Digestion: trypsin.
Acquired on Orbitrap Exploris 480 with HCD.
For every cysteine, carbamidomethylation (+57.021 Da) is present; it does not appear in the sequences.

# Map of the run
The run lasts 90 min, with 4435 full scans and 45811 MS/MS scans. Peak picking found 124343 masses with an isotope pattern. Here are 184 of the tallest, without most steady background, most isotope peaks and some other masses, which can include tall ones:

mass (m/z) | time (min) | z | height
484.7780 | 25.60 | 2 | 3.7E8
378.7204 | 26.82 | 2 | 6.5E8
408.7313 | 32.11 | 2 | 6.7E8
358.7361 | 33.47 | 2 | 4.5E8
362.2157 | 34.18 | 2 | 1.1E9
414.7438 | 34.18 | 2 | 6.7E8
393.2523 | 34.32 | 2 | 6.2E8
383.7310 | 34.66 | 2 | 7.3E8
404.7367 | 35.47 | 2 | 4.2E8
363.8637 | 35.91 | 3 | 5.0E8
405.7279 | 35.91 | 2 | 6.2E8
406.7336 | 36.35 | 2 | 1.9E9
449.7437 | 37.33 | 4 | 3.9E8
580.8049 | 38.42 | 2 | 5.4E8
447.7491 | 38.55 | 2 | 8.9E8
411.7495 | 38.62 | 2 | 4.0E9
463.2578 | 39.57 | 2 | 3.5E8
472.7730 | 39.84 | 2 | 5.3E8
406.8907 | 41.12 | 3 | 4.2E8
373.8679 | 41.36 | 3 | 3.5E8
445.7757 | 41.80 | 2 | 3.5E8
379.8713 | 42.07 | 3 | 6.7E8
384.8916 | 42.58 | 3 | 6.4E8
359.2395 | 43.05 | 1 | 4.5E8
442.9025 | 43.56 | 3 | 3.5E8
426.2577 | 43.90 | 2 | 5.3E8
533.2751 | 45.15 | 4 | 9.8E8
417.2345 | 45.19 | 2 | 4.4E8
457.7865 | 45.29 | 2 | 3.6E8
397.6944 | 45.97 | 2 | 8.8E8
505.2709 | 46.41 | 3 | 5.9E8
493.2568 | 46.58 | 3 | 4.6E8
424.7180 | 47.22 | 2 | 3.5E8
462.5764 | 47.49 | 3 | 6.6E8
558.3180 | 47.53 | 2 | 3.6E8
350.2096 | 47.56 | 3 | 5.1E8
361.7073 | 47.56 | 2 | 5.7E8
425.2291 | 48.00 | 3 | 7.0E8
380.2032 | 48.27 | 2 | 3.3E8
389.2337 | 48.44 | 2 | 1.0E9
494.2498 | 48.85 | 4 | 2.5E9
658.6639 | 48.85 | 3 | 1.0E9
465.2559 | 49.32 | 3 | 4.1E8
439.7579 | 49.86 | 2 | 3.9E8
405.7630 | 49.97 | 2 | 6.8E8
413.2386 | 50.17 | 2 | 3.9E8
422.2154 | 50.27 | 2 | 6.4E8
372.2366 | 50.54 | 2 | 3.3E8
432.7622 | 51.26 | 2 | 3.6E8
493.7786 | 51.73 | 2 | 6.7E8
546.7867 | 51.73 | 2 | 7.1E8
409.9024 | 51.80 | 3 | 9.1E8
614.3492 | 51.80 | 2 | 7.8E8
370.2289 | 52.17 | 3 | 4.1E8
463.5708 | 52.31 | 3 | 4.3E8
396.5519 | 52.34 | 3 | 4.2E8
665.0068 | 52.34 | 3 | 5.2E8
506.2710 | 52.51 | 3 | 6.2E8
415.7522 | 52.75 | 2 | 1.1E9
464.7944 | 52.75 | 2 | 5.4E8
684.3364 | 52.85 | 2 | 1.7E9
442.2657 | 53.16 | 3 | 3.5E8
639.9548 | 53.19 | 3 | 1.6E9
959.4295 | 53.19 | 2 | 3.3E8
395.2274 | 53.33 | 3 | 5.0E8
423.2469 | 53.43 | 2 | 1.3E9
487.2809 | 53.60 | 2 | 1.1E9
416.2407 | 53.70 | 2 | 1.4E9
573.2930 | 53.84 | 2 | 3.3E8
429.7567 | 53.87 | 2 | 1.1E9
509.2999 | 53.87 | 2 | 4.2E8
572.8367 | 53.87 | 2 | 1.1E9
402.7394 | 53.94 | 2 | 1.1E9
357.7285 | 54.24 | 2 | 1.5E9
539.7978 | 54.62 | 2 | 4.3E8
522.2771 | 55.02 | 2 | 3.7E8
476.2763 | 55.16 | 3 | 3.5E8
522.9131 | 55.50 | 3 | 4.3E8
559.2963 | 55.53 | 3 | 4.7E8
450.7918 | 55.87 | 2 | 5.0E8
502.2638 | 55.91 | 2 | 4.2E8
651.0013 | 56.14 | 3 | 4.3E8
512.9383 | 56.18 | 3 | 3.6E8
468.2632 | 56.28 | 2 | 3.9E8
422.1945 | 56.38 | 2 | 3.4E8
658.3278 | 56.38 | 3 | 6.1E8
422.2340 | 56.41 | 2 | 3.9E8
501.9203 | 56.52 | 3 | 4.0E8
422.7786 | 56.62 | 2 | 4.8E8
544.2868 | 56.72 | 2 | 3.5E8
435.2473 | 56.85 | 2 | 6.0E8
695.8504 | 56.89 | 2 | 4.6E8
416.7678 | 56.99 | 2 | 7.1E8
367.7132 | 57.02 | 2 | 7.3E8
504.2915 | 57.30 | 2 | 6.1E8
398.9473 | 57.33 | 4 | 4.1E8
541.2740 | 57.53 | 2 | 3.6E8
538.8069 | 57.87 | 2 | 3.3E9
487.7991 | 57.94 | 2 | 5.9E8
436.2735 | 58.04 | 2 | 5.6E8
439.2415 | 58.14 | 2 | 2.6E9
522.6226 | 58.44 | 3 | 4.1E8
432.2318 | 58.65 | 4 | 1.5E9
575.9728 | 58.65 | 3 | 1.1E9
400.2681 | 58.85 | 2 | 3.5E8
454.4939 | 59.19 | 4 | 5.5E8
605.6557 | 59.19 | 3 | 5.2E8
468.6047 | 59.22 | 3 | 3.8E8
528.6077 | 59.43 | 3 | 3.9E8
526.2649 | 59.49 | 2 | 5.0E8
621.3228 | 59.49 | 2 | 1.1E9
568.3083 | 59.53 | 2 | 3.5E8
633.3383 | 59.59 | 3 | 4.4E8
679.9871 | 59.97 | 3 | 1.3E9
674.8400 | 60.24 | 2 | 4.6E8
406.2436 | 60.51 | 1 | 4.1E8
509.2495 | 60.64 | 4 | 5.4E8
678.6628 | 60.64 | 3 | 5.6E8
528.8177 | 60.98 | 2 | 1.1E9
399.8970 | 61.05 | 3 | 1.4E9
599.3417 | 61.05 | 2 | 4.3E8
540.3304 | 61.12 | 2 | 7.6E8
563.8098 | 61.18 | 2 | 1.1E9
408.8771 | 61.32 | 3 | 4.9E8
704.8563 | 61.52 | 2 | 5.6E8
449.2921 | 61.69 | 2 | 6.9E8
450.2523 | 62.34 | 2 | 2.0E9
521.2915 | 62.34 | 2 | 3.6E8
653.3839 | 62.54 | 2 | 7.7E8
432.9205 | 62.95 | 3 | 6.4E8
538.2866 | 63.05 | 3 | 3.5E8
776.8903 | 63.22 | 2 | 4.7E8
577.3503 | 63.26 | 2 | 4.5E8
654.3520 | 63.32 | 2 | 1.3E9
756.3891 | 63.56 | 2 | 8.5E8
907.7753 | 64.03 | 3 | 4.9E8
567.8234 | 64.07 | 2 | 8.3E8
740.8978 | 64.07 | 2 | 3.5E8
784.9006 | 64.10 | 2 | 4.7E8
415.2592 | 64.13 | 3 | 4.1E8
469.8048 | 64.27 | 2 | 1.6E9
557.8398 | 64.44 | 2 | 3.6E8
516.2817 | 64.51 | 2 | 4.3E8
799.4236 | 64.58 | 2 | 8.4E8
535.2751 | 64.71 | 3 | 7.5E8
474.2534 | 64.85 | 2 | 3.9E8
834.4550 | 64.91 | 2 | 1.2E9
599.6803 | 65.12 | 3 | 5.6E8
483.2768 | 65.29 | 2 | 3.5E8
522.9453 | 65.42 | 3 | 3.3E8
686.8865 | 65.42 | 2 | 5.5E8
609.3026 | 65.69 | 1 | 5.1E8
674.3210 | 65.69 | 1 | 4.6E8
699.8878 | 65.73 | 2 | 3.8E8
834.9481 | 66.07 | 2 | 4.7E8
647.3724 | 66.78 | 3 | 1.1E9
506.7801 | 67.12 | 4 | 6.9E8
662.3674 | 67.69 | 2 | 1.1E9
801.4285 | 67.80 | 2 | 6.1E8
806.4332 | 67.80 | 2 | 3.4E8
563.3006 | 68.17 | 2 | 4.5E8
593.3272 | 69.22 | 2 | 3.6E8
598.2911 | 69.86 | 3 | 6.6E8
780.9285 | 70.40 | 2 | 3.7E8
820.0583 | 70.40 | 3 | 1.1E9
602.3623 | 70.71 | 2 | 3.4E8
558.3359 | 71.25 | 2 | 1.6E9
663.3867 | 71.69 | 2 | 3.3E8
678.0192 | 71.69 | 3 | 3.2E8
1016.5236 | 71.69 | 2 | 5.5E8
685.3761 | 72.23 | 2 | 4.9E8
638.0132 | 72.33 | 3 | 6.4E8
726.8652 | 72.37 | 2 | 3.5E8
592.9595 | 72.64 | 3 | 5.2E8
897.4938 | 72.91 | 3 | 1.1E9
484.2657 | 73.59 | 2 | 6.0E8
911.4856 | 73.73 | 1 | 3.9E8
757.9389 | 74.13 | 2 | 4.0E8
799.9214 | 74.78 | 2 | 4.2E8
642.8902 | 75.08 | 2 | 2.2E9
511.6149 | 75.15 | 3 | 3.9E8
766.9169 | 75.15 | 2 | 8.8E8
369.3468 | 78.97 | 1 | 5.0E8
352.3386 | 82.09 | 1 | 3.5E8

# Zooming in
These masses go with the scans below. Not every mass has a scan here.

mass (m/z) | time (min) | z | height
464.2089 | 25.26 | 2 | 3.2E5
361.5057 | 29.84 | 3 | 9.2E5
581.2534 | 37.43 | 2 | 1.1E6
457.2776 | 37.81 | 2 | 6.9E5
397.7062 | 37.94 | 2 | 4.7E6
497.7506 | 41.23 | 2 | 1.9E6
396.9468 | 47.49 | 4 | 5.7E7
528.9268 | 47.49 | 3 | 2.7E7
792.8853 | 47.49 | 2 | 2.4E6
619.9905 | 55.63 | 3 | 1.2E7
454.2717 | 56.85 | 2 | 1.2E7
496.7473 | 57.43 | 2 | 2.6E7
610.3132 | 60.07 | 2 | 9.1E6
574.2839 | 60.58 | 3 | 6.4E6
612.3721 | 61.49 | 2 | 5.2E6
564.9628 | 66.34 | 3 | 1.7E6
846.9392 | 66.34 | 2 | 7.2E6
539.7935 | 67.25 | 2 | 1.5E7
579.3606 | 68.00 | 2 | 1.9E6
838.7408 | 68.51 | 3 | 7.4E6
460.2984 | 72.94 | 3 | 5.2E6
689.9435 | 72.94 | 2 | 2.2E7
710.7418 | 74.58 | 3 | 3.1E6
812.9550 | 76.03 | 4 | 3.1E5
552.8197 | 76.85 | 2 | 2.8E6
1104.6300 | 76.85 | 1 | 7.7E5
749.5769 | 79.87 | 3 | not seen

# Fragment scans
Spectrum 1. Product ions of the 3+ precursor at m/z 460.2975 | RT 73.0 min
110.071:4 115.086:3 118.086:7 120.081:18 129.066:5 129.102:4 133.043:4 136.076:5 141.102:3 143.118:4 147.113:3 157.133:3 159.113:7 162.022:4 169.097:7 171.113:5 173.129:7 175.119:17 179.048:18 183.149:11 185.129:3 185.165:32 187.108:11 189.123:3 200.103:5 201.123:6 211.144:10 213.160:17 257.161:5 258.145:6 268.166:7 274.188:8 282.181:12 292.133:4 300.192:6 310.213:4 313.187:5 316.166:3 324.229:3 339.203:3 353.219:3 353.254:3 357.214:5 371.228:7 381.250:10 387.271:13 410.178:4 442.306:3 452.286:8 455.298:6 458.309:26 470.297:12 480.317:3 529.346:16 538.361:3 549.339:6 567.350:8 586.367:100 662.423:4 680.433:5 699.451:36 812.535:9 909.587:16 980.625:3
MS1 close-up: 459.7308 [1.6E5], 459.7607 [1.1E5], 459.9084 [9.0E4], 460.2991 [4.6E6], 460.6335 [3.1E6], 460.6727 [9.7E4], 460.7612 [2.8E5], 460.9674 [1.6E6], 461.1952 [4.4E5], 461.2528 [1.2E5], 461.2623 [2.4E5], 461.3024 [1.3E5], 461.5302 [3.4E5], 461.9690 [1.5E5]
Best match: VLSVAPLLGAAIVR
Estimated probability: 0.99
Annotation: 175.119 [y(1)], 274.188 [y(2)], 387.271 [y(3)], 458.309 [y(4)], 529.346 [y(5)], 586.367 [y(6)], 699.451 [y(7)], 812.535 [y(8)], 909.587 [y(9)], 455.298 [y(9)^2], 980.625 [y(10)], 213.160 [b(2)], 300.192 [b(3)], 470.297 [b(5)], 567.350 [b(6)], 680.433 [b(7)], 257.161 [y(2)-17], 282.181 [b(3)-18], 381.250 [b(4)-18], 452.286 [b(5)-18], 549.339 [b(6)-18], 662.423 [b(7)-18], 185.165 [a(2)], 442.306 [a(5)], 129.066 [int GA], 141.102 [int AP-28], 143.118 [int VA-28], 157.133 [int AI-28], 159.113 [int SV-28], 169.097 [int AP], 171.113 [int VA], 173.129 [int LS-28], 183.149 [int PL-28], 185.129 [int AI], 187.108 [int SV], 200.103 [int GAA], 201.123 [int LS], 211.144 [int PL], 258.145 [int SVA], 268.166 [int VAP], 313.187 [int LGAA], 324.229 [int PLL], 371.228 [int LSVA]

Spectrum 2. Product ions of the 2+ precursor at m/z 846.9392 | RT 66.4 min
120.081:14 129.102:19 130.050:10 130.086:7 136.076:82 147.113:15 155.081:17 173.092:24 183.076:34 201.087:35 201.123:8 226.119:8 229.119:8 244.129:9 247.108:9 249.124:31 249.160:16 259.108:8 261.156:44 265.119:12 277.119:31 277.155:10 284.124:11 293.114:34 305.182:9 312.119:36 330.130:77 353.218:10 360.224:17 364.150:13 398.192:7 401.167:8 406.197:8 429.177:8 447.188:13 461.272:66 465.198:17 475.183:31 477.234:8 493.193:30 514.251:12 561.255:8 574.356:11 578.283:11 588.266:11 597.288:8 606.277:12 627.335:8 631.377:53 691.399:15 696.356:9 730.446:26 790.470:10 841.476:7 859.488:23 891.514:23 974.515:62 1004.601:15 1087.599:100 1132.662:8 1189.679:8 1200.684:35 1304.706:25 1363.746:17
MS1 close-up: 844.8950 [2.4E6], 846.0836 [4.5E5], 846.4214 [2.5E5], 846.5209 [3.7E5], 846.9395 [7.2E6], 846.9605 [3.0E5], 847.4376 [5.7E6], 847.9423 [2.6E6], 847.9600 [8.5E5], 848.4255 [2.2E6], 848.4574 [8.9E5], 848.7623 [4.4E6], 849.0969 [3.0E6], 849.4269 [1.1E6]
Best match: EAEYILDEVGITVNK
Estimated probability: 0.99
Annotation: 147.113 [y(1)], 261.156 [y(2)], 360.224 [y(3)], 461.272 [y(4)], 574.356 [y(5)], 631.377 [y(6)], 730.446 [y(7)], 859.488 [y(8)], 974.515 [y(9)], 1087.599 [y(10)], 1200.684 [y(11)], 1363.746 [y(12)], 201.087 [b(2)], 330.130 [b(3)], 493.193 [b(4)], 606.277 [b(5)], 129.102 [y(1)-18], 130.086 [y(1)-17], 244.129 [y(2)-17], 841.476 [y(8)-18], 183.076 [b(2)-18], 312.119 [b(3)-18], 475.183 [b(4)-18], 588.266 [b(5)-18], 173.092 [a(2)], 465.198 [a(4)], 578.283 [a(5)], 201.123 [int TV], 229.119 [int LD], 249.160 [int YI-28], 265.119 [int EY-28], 277.155 [int YI], 293.114 [int EY], 364.150 [int AEY], 401.167 [int DEVG], 406.197 [int EYI], 477.234 [int AEYI], 136.076 [Imm-Y]

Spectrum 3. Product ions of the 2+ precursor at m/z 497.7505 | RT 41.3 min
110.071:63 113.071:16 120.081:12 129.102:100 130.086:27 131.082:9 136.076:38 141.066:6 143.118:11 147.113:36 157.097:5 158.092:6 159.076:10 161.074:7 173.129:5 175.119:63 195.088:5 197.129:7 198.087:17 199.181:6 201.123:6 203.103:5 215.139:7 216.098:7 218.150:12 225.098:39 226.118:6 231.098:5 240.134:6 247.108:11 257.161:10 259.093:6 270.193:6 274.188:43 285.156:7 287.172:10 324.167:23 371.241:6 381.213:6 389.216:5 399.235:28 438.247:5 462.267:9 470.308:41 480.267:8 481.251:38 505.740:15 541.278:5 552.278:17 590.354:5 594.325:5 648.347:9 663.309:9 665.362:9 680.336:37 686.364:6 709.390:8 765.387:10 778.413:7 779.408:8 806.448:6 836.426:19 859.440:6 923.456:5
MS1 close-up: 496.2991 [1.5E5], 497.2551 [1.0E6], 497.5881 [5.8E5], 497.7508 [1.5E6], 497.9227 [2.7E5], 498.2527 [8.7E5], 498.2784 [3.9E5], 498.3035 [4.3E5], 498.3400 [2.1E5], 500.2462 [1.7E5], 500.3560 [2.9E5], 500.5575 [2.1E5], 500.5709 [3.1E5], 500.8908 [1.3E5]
Best match: ASGVQYDVR
Estimated probability: 0.99
Annotation: 175.119 [y(1)], 274.188 [y(2)], 389.216 [y(3)], 552.278 [y(4)], 680.336 [y(5)], 779.408 [y(6)], 836.426 [y(7)], 923.456 [y(8)], 159.076 [b(2)], 216.098 [b(3)], 158.092 [y(1)-17], 257.161 [y(2)-17], 663.309 [y(5)-17], 141.066 [b(2)-18], 198.087 [b(3)-18], 131.082 [a(2)], 285.156 [int GVQ], 136.076 [Imm-Y]

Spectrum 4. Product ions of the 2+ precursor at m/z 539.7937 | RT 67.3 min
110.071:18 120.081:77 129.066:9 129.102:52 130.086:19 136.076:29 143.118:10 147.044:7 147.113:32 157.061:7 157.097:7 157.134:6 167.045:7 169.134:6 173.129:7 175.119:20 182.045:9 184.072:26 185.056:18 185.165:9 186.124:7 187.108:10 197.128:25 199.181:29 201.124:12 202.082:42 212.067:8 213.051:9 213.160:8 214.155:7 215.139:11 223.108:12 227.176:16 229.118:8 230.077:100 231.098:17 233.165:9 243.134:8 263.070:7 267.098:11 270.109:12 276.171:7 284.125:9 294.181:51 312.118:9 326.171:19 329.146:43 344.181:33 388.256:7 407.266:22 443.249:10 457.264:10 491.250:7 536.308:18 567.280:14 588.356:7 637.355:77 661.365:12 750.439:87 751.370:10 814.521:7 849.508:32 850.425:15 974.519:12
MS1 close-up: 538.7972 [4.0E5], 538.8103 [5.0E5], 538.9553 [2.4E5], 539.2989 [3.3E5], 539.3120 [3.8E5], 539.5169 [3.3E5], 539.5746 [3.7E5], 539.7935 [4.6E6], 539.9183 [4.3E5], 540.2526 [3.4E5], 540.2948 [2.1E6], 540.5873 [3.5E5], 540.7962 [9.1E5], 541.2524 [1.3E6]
Best match: NDVITELFK
Estimated probability: 0.99
Annotation: 147.113 [y(1)], 294.181 [y(2)], 407.266 [y(3)], 536.308 [y(4)], 637.355 [y(5)], 750.439 [y(6)], 849.508 [y(7)], 230.077 [b(2)], 329.146 [b(3)], 129.102 [y(1)-18], 130.086 [y(1)-17], 276.171 [y(2)-18], 212.067 [b(2)-18], 213.051 [b(2)-17], 312.118 [b(3)-17], 202.082 [a(2)], 185.165 [int VI-28], 197.128 [int IT-18], 213.160 [int VI], 215.139 [int IT], 231.098 [int TE], 243.134 [int EL], 326.171 [int ITE-18], 344.181 [int ITE], 443.249 [int VITE], 457.264 [int ITEL], 491.250 [int TELF], 120.081 [Imm-F]

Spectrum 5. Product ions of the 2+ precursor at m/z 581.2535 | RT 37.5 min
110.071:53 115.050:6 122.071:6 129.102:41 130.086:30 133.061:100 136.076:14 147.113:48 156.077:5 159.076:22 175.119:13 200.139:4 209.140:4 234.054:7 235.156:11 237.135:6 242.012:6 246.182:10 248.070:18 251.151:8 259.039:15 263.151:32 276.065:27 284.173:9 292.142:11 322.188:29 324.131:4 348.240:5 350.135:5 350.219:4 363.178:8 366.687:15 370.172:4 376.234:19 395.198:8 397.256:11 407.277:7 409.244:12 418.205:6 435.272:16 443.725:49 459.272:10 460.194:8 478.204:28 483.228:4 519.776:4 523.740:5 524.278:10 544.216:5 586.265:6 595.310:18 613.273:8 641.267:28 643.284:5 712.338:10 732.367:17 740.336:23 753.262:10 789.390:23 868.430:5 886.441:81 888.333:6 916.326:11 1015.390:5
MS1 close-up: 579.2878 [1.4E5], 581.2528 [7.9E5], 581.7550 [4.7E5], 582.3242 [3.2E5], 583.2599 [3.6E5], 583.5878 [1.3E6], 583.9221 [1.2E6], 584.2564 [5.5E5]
Best match: DCPGHADYVK
Estimated probability: 0.99
Annotation: 147.113 [y(1)], 246.182 [y(2)], 409.244 [y(3)], 595.310 [y(5)], 732.367 [y(6)], 366.687 [y(6)^2], 789.390 [y(7)], 395.198 [y(7)^2], 886.441 [y(8)], 443.725 [y(8)^2], 523.740 [y(9)^2], 276.065 [b(2)], 753.262 [b(7)], 916.326 [b(8)], 1015.390 [b(9)], 129.102 [y(1)-18], 130.086 [y(1)-17], 868.430 [y(8)-18], 248.070 [a(2)], 888.333 [a(8)], 292.142 [int PGH], 324.131 [int HAD], 350.135 [int ADY], 363.178 [int PGHA], 478.204 [int PGHAD], 641.267 [int PGHADY], 110.071 [Imm-H], 136.076 [Imm-Y]

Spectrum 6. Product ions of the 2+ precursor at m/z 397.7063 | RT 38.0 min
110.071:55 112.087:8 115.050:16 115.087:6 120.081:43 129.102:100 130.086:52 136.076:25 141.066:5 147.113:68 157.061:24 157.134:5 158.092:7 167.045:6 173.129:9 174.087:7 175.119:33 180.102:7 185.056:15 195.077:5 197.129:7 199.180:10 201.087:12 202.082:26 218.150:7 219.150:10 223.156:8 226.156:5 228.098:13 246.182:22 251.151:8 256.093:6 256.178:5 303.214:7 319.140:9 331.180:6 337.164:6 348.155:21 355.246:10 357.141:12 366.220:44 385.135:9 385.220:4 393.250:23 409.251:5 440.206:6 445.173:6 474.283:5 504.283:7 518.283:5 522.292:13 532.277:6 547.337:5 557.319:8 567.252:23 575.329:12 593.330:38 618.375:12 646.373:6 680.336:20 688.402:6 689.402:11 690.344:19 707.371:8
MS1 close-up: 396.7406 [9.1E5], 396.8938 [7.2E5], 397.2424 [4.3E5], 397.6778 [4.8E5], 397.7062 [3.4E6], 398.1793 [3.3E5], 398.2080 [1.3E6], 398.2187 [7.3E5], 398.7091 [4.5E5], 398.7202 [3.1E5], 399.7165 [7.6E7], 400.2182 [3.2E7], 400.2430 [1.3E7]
Best match: SNAEFVK
Estimated probability: 0.99
Annotation: 147.113 [y(1)], 246.182 [y(2)], 393.250 [y(3)], 522.292 [y(4)], 593.330 [y(5)], 707.371 [y(6)], 202.082 [b(2)], 129.102 [y(1)-18], 130.086 [y(1)-17], 504.283 [y(4)-18], 690.344 [y(6)-17], 185.056 [b(2)-17], 256.093 [b(3)-17], 385.135 [b(4)-17], 174.087 [a(2)], 348.155 [int AEF], 120.081 [Imm-F]

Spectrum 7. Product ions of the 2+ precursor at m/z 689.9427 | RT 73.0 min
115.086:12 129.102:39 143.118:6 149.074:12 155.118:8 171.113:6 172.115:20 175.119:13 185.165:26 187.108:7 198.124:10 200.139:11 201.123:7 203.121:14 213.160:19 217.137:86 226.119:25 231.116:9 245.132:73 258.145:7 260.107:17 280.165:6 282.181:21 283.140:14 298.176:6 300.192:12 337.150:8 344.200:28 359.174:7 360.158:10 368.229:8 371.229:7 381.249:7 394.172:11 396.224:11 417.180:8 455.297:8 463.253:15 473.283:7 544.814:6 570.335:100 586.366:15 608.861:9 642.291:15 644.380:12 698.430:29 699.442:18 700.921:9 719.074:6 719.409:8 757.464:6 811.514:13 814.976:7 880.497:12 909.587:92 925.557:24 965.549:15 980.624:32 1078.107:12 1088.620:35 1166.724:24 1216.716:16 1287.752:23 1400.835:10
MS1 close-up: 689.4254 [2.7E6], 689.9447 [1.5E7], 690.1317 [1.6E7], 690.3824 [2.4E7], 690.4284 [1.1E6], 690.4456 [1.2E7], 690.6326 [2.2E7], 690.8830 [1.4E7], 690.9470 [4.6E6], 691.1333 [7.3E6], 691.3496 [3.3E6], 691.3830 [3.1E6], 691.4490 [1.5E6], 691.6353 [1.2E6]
Same neutral mass as scan 1, in a different charge state and at about the same time. The peaks in common include that scan's b(2), b(3), y(1), y(6), y(9), y(9)^2 and y(10).
Best match: VLSVAPLLGAAIVR
Estimated probability: 0.99
Annotation: 175.119 [y(1)], 586.366 [y(6)], 909.587 [y(9)], 455.297 [y(9)^2], 980.624 [y(10)], 1166.724 [y(12)], 213.160 [b(2)], 300.192 [b(3)], 282.181 [b(3)-18], 381.249 [b(4)-18], 185.165 [a(2)], 258.145 [int SVA], 371.229 [int LSVA]
Probably co-isolated: MLVMQPQGLMDIIAKYNIKPGAVAR [z=4] - 245.132 [b(2)], 344.200 [b(3)], 473.283 [y(5)], 570.335 [y(6)], 698.430 [y(7)], 811.514 [y(8)], 925.557 [y(9)], 1088.620 [y(10)], 1216.716 [y(11)], 1287.752 [y(12)], 1400.835 [y(13)]

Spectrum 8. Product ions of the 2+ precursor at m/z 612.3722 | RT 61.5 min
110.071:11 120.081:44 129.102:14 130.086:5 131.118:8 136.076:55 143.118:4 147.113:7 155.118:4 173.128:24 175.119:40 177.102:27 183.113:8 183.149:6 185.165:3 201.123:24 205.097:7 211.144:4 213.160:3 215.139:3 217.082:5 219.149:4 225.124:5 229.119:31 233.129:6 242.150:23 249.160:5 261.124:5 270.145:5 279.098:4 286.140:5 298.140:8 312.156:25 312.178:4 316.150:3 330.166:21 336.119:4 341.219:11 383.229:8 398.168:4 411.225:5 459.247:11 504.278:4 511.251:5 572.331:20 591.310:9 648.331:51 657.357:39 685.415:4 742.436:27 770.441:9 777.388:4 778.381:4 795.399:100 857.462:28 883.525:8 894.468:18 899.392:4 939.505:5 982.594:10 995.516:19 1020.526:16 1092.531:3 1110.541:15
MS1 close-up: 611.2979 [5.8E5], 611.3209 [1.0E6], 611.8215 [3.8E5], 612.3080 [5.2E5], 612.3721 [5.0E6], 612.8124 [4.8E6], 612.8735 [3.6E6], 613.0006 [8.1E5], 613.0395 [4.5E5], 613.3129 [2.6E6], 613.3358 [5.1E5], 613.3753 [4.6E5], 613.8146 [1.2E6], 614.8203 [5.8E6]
Best match: IQVLLPGDQLK
Estimated probability: 0.90
Annotation: 147.113 [y(1)], 657.357 [y(6)], 770.441 [y(7)], 883.525 [y(8)], 982.594 [y(9)], 242.150 [b(2)], 341.219 [b(3)], 129.102 [y(1)-18], 130.086 [y(1)-17], 225.124 [b(2)-17]
Probably co-isolated: GFYDGIIFHR [z=2] - 175.119 [y(1)], 205.097 [b(2)], 312.178 [y(2)], 459.247 [y(3)], 572.331 [y(4)], 685.415 [y(5)], 742.436 [y(6)], 857.462 [y(7)], 1020.526 [y(8)]

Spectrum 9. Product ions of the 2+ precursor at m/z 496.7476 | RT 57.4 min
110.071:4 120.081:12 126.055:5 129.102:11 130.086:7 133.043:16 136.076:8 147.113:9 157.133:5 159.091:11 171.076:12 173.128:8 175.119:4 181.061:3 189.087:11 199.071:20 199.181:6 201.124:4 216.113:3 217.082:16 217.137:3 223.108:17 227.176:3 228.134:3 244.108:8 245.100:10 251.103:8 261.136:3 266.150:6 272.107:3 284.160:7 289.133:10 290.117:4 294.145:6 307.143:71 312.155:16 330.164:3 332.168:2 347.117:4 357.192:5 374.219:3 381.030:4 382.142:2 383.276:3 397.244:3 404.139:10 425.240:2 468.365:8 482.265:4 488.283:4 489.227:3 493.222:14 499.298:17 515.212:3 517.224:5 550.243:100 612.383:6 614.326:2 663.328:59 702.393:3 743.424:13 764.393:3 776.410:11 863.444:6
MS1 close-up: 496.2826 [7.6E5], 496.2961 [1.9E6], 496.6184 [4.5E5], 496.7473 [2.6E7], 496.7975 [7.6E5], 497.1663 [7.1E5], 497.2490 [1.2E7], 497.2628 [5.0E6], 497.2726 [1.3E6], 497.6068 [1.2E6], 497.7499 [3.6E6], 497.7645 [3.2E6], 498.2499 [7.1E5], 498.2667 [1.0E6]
Best match: ESILGWCK
Estimated probability: 0.99
Annotation: 147.113 [y(1)], 307.143 [y(2)], 493.222 [y(3)], 550.243 [y(4)], 663.328 [y(5)], 332.168 [y(5)^2], 776.410 [y(6)], 863.444 [y(7)], 217.082 [b(2)], 330.164 [b(3)], 129.102 [y(1)-18], 130.086 [y(1)-17], 289.133 [y(2)-18], 290.117 [y(2)-17], 199.071 [b(2)-18], 312.155 [b(3)-18], 425.240 [b(4)-18], 482.265 [b(5)-18], 189.087 [a(2)], 173.128 [int SI-28], 199.181 [int IL-28], 201.124 [int SI], 216.113 [int GW-28], 227.176 [int IL], 244.108 [int GW], 347.117 [int WC], 357.192 [int LGW], 404.139 [int GWC], 517.224 [int LGWC], 133.043 [Imm-C(cam)], 159.091 [Imm-W]

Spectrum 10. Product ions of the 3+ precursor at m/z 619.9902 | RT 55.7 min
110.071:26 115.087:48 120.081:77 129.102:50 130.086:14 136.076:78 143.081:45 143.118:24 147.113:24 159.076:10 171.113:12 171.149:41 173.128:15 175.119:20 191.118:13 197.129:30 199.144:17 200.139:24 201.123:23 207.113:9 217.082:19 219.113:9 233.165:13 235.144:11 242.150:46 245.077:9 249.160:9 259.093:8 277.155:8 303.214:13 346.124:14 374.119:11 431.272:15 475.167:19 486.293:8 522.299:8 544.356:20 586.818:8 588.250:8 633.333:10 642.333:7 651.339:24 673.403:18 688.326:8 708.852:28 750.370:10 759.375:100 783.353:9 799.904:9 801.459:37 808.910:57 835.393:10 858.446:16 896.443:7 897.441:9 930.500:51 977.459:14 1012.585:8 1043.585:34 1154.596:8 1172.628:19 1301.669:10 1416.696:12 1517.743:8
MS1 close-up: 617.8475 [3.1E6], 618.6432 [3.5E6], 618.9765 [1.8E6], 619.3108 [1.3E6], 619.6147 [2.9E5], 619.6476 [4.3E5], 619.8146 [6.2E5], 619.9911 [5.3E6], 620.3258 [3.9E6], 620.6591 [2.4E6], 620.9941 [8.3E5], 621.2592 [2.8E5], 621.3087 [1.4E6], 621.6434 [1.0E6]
Best match: AAVVTDEELEQELQRK
Estimated probability: 0.99
Annotation: 147.113 [y(1)], 303.214 [y(2)], 431.272 [y(3)], 544.356 [y(4)], 673.403 [y(5)], 801.459 [y(6)], 930.500 [y(7)], 1043.585 [y(8)], 522.299 [y(8)^2], 1172.628 [y(9)], 586.818 [y(9)^2], 1301.669 [y(10)], 651.339 [y(10)^2], 1416.696 [y(11)], 708.852 [y(11)^2], 1517.743 [y(12)], 759.375 [y(12)^2], 808.910 [y(13)^2], 858.446 [y(14)^2], 143.081 [b(2)], 242.150 [b(3)], 129.102 [y(1)-18], 130.086 [y(1)-17], 642.333 [y(10)-18^2], 750.370 [y(12)-18^2], 799.904 [y(13)-18^2], 115.087 [a(2)], 143.118 [int AV-28], 171.113 [int AV], 171.149 [int VV-28], 173.128 [int VT-28], 199.144 [int VV], 201.123 [int VT], 217.082 [int TD], 245.077 [int DE], 259.093 [int EE], 346.124 [int TDE], 374.119 [int DEE], 475.167 [int TDEE]

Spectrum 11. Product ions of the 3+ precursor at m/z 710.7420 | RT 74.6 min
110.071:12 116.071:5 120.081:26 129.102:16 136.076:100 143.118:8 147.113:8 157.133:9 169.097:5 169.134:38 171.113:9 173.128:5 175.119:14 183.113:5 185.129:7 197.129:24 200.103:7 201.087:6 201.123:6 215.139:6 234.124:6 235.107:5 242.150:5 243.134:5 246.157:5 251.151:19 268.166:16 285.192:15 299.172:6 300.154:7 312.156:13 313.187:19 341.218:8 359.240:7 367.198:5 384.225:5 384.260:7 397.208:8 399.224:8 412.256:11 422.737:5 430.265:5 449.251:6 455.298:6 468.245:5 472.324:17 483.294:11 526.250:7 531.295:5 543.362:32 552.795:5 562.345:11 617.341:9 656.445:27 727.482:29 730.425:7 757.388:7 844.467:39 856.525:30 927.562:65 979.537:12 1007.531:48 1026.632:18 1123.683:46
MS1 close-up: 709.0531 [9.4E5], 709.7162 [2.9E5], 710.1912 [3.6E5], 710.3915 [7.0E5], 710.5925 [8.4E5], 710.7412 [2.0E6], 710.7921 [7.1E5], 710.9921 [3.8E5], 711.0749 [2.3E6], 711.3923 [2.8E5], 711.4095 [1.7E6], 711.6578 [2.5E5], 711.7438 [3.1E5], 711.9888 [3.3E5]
Best match: LHPTPALGGYPVAEALAIIAR
Estimated probability: 0.99
Annotation: 175.119 [y(1)], 246.157 [y(2)], 359.240 [y(3)], 472.324 [y(4)], 543.362 [y(5)], 656.445 [y(6)], 727.482 [y(7)], 856.525 [y(8)], 927.562 [y(9)], 1026.632 [y(10)], 1123.683 [y(11)], 562.345 [y(11)^2], 251.151 [b(2)], 449.251 [b(4)], 617.341 [b(6)], 730.425 [b(7)], 844.467 [b(9)], 422.737 [b(9)^2], 1007.531 [b(10)], 552.795 [b(11)^2], 455.298 [y(4)-17], 979.537 [a(10)], 143.118 [int LG-28], 157.133 [int AL-28], 169.097 [int PA], 169.134 [int PV-28], 171.113 [int LG], 185.129 [int AL], 197.129 [int PV], 201.087 [int AE], 242.150 [int ALG], 268.166 [int PVA], 299.172 [int ALGG], 300.154 [int VAE], 367.198 [int PTPA], 397.208 [int PVAE], 468.245 [int PVAEA], 110.071 [Imm-H], 136.076 [Imm-Y]

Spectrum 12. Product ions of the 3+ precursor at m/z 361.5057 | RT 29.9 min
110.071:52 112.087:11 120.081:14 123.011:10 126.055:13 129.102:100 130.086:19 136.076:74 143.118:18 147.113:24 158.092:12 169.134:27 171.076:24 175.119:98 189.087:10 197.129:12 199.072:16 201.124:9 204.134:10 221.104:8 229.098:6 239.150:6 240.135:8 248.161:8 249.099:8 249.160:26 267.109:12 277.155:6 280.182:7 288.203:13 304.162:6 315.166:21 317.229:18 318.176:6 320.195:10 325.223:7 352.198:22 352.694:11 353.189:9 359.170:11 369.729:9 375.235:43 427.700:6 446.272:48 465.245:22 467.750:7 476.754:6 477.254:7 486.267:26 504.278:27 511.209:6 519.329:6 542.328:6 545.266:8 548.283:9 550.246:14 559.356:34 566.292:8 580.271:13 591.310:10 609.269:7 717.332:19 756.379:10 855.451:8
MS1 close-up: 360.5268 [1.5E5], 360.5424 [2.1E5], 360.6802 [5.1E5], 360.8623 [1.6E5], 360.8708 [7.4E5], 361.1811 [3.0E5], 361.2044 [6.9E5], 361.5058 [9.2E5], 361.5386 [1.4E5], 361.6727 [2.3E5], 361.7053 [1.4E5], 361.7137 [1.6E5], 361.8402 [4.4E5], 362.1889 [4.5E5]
Best match: VEHHEFER
Estimated probability: 0.99
Annotation: 175.119 [y(1)], 304.162 [y(2)], 580.271 [y(4)], 717.332 [y(5)], 359.170 [y(5)^2], 427.700 [y(6)^2], 158.092 [y(1)-17], 201.124 [a(2)], 110.071 [Imm-H], 112.087 [Imm-R-17], 120.081 [Imm-F]

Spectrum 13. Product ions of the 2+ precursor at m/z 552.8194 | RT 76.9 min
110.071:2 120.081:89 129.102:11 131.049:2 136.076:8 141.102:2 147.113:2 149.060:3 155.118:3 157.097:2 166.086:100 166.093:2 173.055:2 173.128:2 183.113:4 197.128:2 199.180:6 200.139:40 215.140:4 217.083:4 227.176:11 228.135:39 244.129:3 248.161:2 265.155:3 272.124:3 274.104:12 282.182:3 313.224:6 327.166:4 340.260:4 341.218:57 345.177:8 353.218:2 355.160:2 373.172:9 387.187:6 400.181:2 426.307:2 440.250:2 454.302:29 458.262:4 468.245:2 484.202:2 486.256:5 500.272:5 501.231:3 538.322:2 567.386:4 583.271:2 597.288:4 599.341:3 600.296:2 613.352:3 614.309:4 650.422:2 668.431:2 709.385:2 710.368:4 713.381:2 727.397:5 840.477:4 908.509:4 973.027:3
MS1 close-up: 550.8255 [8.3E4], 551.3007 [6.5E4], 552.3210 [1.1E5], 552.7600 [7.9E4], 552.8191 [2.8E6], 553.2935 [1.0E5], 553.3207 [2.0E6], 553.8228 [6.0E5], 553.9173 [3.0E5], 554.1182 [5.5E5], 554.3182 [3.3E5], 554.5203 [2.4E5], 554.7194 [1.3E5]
Best match: NILIITDGVF
Estimated probability: 0.99
Annotation: 166.086 [y(1)], 265.155 [y(2)], 228.135 [b(2)], 341.218 [b(3)], 454.302 [b(4)], 567.386 [b(5)], 668.431 [b(6)], 840.477 [b(8)], 650.422 [b(6)-18], 200.139 [a(2)], 313.224 [a(3)], 426.307 [a(4)], 129.102 [int GV-28], 157.097 [int GV], 173.055 [int DG], 197.128 [int IT-18], 199.180 [int IL-28], 215.140 [int IT], 217.083 [int TD], 227.176 [int IL], 272.124 [int DGV], 274.104 [int TDG], 340.260 [int ILI], 373.172 [int TDGV], 387.187 [int ITDG], 120.081 [Imm-F]

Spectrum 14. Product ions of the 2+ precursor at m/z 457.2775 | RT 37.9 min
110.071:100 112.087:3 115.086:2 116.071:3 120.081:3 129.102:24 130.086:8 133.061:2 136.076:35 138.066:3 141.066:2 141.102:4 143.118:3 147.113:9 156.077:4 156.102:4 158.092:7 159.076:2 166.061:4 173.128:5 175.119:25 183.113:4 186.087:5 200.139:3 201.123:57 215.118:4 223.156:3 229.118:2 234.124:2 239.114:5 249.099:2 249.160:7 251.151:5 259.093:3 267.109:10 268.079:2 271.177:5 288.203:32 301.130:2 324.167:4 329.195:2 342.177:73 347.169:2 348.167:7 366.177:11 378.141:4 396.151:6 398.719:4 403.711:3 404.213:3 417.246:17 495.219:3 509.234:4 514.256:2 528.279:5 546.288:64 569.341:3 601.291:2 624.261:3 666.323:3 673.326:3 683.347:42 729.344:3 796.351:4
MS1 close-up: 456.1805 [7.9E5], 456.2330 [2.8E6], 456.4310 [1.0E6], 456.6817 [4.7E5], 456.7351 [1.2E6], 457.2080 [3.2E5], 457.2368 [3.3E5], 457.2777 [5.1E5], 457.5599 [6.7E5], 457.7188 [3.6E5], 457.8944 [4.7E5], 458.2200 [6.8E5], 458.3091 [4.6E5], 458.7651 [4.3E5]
Best match: unassigned

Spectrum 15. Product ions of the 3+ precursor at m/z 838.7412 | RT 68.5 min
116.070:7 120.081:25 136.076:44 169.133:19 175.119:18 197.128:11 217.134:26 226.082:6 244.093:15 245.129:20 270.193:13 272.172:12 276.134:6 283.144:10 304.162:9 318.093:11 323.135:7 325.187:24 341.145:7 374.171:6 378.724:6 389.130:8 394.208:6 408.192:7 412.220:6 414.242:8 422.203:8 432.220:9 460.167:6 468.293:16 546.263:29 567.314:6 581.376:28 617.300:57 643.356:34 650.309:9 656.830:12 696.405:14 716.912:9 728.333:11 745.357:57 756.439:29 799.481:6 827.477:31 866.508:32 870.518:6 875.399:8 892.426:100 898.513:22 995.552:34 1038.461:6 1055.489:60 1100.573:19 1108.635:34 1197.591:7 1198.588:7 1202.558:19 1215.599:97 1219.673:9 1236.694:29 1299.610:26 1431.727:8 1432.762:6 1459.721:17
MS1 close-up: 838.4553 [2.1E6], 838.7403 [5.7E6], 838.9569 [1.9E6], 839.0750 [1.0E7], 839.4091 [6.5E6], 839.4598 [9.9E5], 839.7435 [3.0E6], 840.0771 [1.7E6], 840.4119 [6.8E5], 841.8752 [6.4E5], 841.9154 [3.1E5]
Best match: RIPFEIAASDDPFYFQANQER
Estimated probability: 0.99
Annotation: 175.119 [y(1)], 304.162 [y(2)], 432.220 [y(3)], 546.263 [y(4)], 617.300 [y(5)], 745.357 [y(6)], 892.426 [y(7)], 1055.489 [y(8)], 1202.558 [y(9)], 1299.610 [y(10)], 650.309 [y(10)^2], 270.193 [b(2)], 643.356 [b(5)], 756.439 [b(6)], 378.724 [b(6)^2], 827.477 [b(7)], 414.242 [b(7)^2], 898.513 [b(8)], 1100.573 [b(10)], 1215.599 [b(11)], 656.830 [b(12)^2], 1459.721 [b(13)], 728.333 [y(6)-17], 875.399 [y(7)-17], 1038.461 [y(8)-17], 1197.591 [b(11)-18], 799.481 [a(7)], 870.518 [a(8)], 1431.727 [a(13)], 217.134 [int PF-28], 245.129 [int PF], 276.134 [int FQ], 318.093 [int SDD], 374.171 [int PFE], 389.130 [int ASDD], 408.192 [int PFY], 120.081 [Imm-F], 136.076 [Imm-Y], 1198.588 [b(11)-18+i]
Probably co-isolated: ENPVQLEGIDLPVPR [z=2] - 244.093 [b(2)], 272.172 [y(2)], 341.145 [b(3)], 468.293 [y(4)], 581.376 [y(5)], 696.405 [y(6)], 866.508 [y(8)], 995.552 [y(9)], 1108.635 [y(10)], 1236.694 [y(11)]

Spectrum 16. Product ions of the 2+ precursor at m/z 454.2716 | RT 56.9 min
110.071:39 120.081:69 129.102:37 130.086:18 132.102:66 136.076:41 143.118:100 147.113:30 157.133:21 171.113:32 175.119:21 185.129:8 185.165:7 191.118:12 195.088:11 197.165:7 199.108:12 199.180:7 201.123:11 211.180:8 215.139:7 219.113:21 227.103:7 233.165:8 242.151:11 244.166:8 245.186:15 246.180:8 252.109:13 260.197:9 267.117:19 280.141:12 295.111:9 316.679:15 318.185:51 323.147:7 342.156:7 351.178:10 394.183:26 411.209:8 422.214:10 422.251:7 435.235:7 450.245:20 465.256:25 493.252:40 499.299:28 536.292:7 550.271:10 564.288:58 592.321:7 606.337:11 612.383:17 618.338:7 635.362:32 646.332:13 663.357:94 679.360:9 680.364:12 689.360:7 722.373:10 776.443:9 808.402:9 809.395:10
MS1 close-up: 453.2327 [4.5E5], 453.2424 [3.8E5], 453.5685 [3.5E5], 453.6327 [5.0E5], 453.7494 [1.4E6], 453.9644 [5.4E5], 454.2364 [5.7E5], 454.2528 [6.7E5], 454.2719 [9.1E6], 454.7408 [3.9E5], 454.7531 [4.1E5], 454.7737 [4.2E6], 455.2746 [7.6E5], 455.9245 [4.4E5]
Best match: GLAAHNVLL
Estimated probability: 0.99
Annotation: 132.102 [y(1)], 245.186 [y(2)], 171.113 [b(2)], 242.151 [b(3)], 450.245 [b(5)], 564.288 [b(6)], 663.357 [b(7)], 776.443 [b(8)], 646.332 [b(7)-17], 143.118 [a(2)], 422.251 [a(5)], 536.292 [a(6)], 635.362 [a(7)], 280.141 [int AAH], 323.147 [int AHN], 351.178 [int HNV], 394.183 [int AAHN], 422.214 [int AHNV], 110.071 [Imm-H]

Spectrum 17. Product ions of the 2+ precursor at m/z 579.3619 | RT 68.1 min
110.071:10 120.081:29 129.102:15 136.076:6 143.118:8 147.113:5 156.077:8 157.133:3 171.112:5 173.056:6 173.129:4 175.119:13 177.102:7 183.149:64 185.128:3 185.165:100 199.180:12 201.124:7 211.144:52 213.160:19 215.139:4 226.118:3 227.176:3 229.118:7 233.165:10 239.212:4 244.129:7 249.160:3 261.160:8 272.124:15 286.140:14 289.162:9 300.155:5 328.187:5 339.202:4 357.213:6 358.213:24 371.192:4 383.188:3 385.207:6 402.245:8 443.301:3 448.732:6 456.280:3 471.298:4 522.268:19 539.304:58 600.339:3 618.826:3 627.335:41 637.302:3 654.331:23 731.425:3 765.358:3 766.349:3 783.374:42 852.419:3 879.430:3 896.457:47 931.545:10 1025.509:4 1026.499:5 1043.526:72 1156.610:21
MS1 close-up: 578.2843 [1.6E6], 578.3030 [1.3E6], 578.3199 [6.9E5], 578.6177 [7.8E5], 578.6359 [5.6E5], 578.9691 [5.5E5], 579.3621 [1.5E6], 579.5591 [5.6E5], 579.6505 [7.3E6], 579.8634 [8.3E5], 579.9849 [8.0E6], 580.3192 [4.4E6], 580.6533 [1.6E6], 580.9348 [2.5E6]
Best match: IISIETLAGIK
Estimated probability: 0.90
Annotation: 147.113 [y(1)], 731.425 [y(7)], 931.545 [y(9)], 227.176 [b(2)], 129.102 [y(1)-18], 357.213 [y(7)-18^2], 199.180 [a(2)]
Probably co-isolated: VIDGVPLFLEDHLNR [z=3] - 175.119 [y(1)], 213.160 [b(2)], 289.162 [y(2)], 328.187 [b(3)], 385.207 [b(4)], 402.245 [y(3)], 539.304 [y(4)], 654.331 [y(5)], 783.374 [y(6)], 896.457 [y(7)], 1043.526 [y(8)], 1156.610 [y(9)]

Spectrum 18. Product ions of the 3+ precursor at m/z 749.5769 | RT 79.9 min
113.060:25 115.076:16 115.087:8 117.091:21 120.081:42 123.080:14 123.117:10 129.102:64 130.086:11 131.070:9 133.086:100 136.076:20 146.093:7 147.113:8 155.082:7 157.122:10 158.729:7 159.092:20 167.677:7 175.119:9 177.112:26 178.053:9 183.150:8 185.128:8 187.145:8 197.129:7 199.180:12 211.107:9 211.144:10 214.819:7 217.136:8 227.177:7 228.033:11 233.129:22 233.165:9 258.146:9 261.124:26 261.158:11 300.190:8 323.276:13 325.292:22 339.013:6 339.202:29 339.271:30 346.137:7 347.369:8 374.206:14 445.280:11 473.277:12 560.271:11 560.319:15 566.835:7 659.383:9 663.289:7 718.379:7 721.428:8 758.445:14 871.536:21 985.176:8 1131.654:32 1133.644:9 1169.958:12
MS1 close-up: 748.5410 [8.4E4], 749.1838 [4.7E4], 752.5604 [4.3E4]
Best match: unknown

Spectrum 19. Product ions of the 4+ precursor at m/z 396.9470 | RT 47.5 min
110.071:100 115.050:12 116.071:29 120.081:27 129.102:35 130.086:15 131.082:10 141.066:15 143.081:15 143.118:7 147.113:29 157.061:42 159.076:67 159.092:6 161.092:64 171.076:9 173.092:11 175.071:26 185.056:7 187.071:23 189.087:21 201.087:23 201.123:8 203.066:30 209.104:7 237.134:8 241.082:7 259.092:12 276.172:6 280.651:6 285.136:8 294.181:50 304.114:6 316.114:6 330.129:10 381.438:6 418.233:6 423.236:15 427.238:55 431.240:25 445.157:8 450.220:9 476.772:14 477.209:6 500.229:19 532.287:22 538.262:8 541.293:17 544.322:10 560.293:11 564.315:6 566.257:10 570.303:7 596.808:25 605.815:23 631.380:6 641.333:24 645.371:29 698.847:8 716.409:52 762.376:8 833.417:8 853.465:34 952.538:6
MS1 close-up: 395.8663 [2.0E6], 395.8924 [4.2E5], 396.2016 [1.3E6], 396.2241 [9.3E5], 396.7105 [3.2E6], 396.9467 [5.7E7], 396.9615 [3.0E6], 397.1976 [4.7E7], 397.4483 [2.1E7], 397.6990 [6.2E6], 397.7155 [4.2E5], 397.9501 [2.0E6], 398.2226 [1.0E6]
Best match: TSDAEEVHATLHFK
Estimated probability: 0.99
Annotation: 147.113 [y(1)], 294.181 [y(2)], 431.240 [y(3)], 544.322 [y(4)], 645.371 [y(5)], 716.409 [y(6)], 853.465 [y(7)], 427.238 [y(7)^2], 952.538 [y(8)], 476.772 [y(8)^2], 541.293 [y(9)^2], 605.815 [y(10)^2], 641.333 [y(11)^2], 698.847 [y(12)^2], 189.087 [b(2)], 304.114 [b(3)], 129.102 [y(1)-18], 130.086 [y(1)-17], 276.172 [y(2)-18], 418.233 [y(7)-18^2], 532.287 [y(9)-18^2], 596.808 [y(10)-18^2], 171.076 [b(2)-18], 161.092 [a(2)], 159.076 [int DA-28], 173.092 [int AT], 175.071 [int SD-28], 185.056 [int SD-18], 187.071 [int DA], 201.087 [int AE], 203.066 [int SD], 209.104 [int HA], 237.134 [int VH], 241.082 [int EE-18], 259.092 [int EE], 285.136 [int HF], 316.114 [int DAE], 330.129 [int AEE], 423.236 [int HATL], 445.157 [int DAEE], 110.071 [Imm-H], 120.081 [Imm-F]

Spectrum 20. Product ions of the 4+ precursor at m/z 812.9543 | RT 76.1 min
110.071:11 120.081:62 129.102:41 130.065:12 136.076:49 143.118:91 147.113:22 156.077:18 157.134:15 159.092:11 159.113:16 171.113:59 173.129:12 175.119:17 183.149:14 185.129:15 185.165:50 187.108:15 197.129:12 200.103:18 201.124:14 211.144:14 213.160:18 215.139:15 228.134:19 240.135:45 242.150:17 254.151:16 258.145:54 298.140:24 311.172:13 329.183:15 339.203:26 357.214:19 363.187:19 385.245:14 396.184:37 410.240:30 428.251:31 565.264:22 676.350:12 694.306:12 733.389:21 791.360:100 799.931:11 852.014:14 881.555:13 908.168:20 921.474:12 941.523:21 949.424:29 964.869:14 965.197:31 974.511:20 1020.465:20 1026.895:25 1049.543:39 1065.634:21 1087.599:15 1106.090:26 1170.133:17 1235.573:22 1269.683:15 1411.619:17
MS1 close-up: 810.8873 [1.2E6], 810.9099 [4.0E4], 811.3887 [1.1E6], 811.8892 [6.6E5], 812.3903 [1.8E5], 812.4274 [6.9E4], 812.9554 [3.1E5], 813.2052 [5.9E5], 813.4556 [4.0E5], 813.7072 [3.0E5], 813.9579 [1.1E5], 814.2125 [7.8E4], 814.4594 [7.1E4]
Best match: AVSVAVAIAQKLGVDLDRLPLVASAPEAMSEK
Estimated probability: 0.99
Annotation: 147.113 [y(1)], 363.187 [y(3)], 565.264 [y(5)], 694.306 [y(6)], 791.360 [y(7)], 396.184 [y(7)^2], 949.424 [y(9)], 1020.465 [y(10)], 799.931 [y(15)^2], 1049.543 [y(20)^2], 1106.090 [y(21)^2], 1170.133 [y(22)^2], 1269.683 [y(24)^2], 908.168 [y(26)^3], 964.869 [y(28)^3], 1026.895 [y(30)^3], 171.113 [b(2)], 258.145 [b(3)], 357.214 [b(4)], 428.251 [b(5)], 1065.634 [b(21)^2], 129.102 [y(1)-18], 240.135 [b(3)-18], 339.203 [b(4)-18], 410.240 [b(5)-18], 143.118 [a(2)], 157.134 [int AI-28], 159.113 [int VS-28], 183.149 [int LP-28], 185.129 [int AI], 185.165 [int LV-28], 187.108 [int VS], 200.103 [int AQ], 211.144 [int LP], 213.160 [int LV], 242.150 [int AVA], 298.140 [int APE], 329.183 [int VASA], 965.197 [y(28)^3+i]

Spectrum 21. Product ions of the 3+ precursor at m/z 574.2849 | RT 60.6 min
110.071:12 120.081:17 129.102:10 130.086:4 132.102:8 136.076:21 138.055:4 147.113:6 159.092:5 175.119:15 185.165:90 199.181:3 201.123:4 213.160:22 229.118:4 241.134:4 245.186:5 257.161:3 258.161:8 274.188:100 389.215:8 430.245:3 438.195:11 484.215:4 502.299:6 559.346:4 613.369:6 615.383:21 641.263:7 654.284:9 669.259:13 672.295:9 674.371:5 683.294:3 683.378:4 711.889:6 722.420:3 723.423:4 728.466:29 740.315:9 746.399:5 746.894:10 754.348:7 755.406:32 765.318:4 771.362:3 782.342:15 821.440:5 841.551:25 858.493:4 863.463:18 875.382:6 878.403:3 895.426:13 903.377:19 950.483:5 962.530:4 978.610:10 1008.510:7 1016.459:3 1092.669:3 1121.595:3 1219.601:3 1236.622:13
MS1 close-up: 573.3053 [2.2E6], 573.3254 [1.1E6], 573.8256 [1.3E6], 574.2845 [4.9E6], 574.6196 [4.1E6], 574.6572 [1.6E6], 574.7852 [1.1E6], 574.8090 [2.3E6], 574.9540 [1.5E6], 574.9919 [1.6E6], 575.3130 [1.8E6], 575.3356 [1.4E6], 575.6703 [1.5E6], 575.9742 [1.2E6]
Best match: RDPDSTVEFDLDLAK
Estimated probability: 0.90
Annotation: 147.113 [y(1)], 559.346 [y(5)], 674.371 [y(6)], 821.440 [y(7)], 950.483 [y(8)], 484.215 [b(4)], 672.295 [b(6)], 771.362 [b(7)], 129.102 [y(1)-18], 130.086 [y(1)-17], 201.123 [y(2)-17], 654.284 [b(6)-18], 120.081 [Imm-F]

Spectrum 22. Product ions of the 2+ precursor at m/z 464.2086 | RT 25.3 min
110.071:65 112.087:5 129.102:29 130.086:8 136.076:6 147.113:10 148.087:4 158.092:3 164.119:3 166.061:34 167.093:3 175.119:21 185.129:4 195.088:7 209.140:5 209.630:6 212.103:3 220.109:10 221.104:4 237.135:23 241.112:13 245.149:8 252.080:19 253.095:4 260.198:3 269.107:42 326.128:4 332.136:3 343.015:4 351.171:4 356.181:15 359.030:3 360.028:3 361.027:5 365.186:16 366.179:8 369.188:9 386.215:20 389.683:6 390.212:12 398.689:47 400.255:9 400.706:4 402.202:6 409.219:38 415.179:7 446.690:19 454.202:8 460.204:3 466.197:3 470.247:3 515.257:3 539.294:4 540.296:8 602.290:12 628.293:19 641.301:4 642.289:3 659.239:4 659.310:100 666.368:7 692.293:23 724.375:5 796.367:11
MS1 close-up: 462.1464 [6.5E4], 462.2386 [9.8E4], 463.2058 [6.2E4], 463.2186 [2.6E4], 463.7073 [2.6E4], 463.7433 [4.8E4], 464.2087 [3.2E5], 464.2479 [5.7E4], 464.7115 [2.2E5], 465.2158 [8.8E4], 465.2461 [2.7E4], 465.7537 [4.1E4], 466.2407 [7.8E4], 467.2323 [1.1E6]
Best match: MHGSEPNR
Estimated probability: 0.99
Annotation: 175.119 [y(1)], 386.215 [y(3)], 515.257 [y(4)], 602.290 [y(5)], 659.310 [y(6)], 796.367 [y(7)], 398.689 [y(7)^2], 269.107 [b(2)], 326.128 [b(3)], 158.092 [y(1)-17], 369.188 [y(3)-17], 641.301 [y(6)-18], 642.289 [y(6)-17], 389.683 [y(7)-18^2], 241.112 [a(2)], 167.093 [int HG-28], 195.088 [int HG], 212.103 [int PN], 110.071 [Imm-H], 112.087 [Imm-R-17]

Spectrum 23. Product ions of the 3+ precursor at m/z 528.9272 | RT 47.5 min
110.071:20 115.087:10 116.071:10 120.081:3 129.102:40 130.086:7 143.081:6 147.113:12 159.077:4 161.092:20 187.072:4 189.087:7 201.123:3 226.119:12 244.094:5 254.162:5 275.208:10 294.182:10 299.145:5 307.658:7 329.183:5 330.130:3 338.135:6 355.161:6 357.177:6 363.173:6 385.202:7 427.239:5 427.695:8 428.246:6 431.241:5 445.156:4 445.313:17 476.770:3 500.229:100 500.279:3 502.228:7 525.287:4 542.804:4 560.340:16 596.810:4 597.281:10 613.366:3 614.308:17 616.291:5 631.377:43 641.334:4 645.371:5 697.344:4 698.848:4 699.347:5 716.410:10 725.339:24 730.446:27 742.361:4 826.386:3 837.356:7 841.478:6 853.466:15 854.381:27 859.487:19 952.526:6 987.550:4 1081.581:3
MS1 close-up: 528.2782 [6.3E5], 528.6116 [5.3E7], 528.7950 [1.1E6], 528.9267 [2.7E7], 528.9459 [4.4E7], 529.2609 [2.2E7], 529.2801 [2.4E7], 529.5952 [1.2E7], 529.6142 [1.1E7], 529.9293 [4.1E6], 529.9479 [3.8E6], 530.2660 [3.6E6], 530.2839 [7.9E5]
Best match: no peptide assigned
Some peaks fit a peptide that may have been co-isolated: RPMDPQEVADGLKK [z=3] - 147.113 [y(1)], 254.162 [b(2)], 275.208 [y(2)], 385.202 [b(3)], 445.313 [y(4)], 500.229 [b(4)], 560.340 [y(5)], 597.281 [b(5)], 631.377 [y(6)], 725.339 [b(6)], 730.446 [y(7)], 854.381 [b(7)], 859.487 [y(8)], 987.550 [y(9)]

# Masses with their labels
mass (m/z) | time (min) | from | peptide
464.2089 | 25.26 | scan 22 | MHGSEPNR
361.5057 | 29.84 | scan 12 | VEHHEFER
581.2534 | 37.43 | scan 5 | DCPGHADYVK
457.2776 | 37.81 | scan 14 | no label
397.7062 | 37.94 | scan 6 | SNAEFVK
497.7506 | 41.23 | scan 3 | ASGVQYDVR
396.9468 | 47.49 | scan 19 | TSDAEEVHATLHFK
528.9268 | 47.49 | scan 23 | no label
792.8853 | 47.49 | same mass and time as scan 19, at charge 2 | TSDAEEVHATLHFK
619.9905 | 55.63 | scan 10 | AAVVTDEELEQELQRK
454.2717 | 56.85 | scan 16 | GLAAHNVLL
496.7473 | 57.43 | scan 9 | ESILGWCK
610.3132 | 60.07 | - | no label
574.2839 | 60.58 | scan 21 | RDPDSTVEFDLDLAK
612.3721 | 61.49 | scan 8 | IQVLLPGDQLK
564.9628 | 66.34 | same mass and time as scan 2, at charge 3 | EAEYILDEVGITVNK
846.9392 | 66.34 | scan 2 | EAEYILDEVGITVNK
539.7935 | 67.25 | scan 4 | NDVITELFK
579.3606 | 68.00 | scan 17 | IISIETLAGIK
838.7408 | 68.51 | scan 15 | RIPFEIAASDDPFYFQANQER
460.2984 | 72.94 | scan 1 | VLSVAPLLGAAIVR
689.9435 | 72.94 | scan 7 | VLSVAPLLGAAIVR
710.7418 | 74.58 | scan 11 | LHPTPALGGYPVAEALAIIAR
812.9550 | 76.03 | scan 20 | AVSVAVAIAQKLGVDLDRLPLVASAPEAMSEK
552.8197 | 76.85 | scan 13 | NILIITDGVF
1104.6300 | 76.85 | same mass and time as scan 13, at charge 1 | NILIITDGVF
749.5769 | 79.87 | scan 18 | no label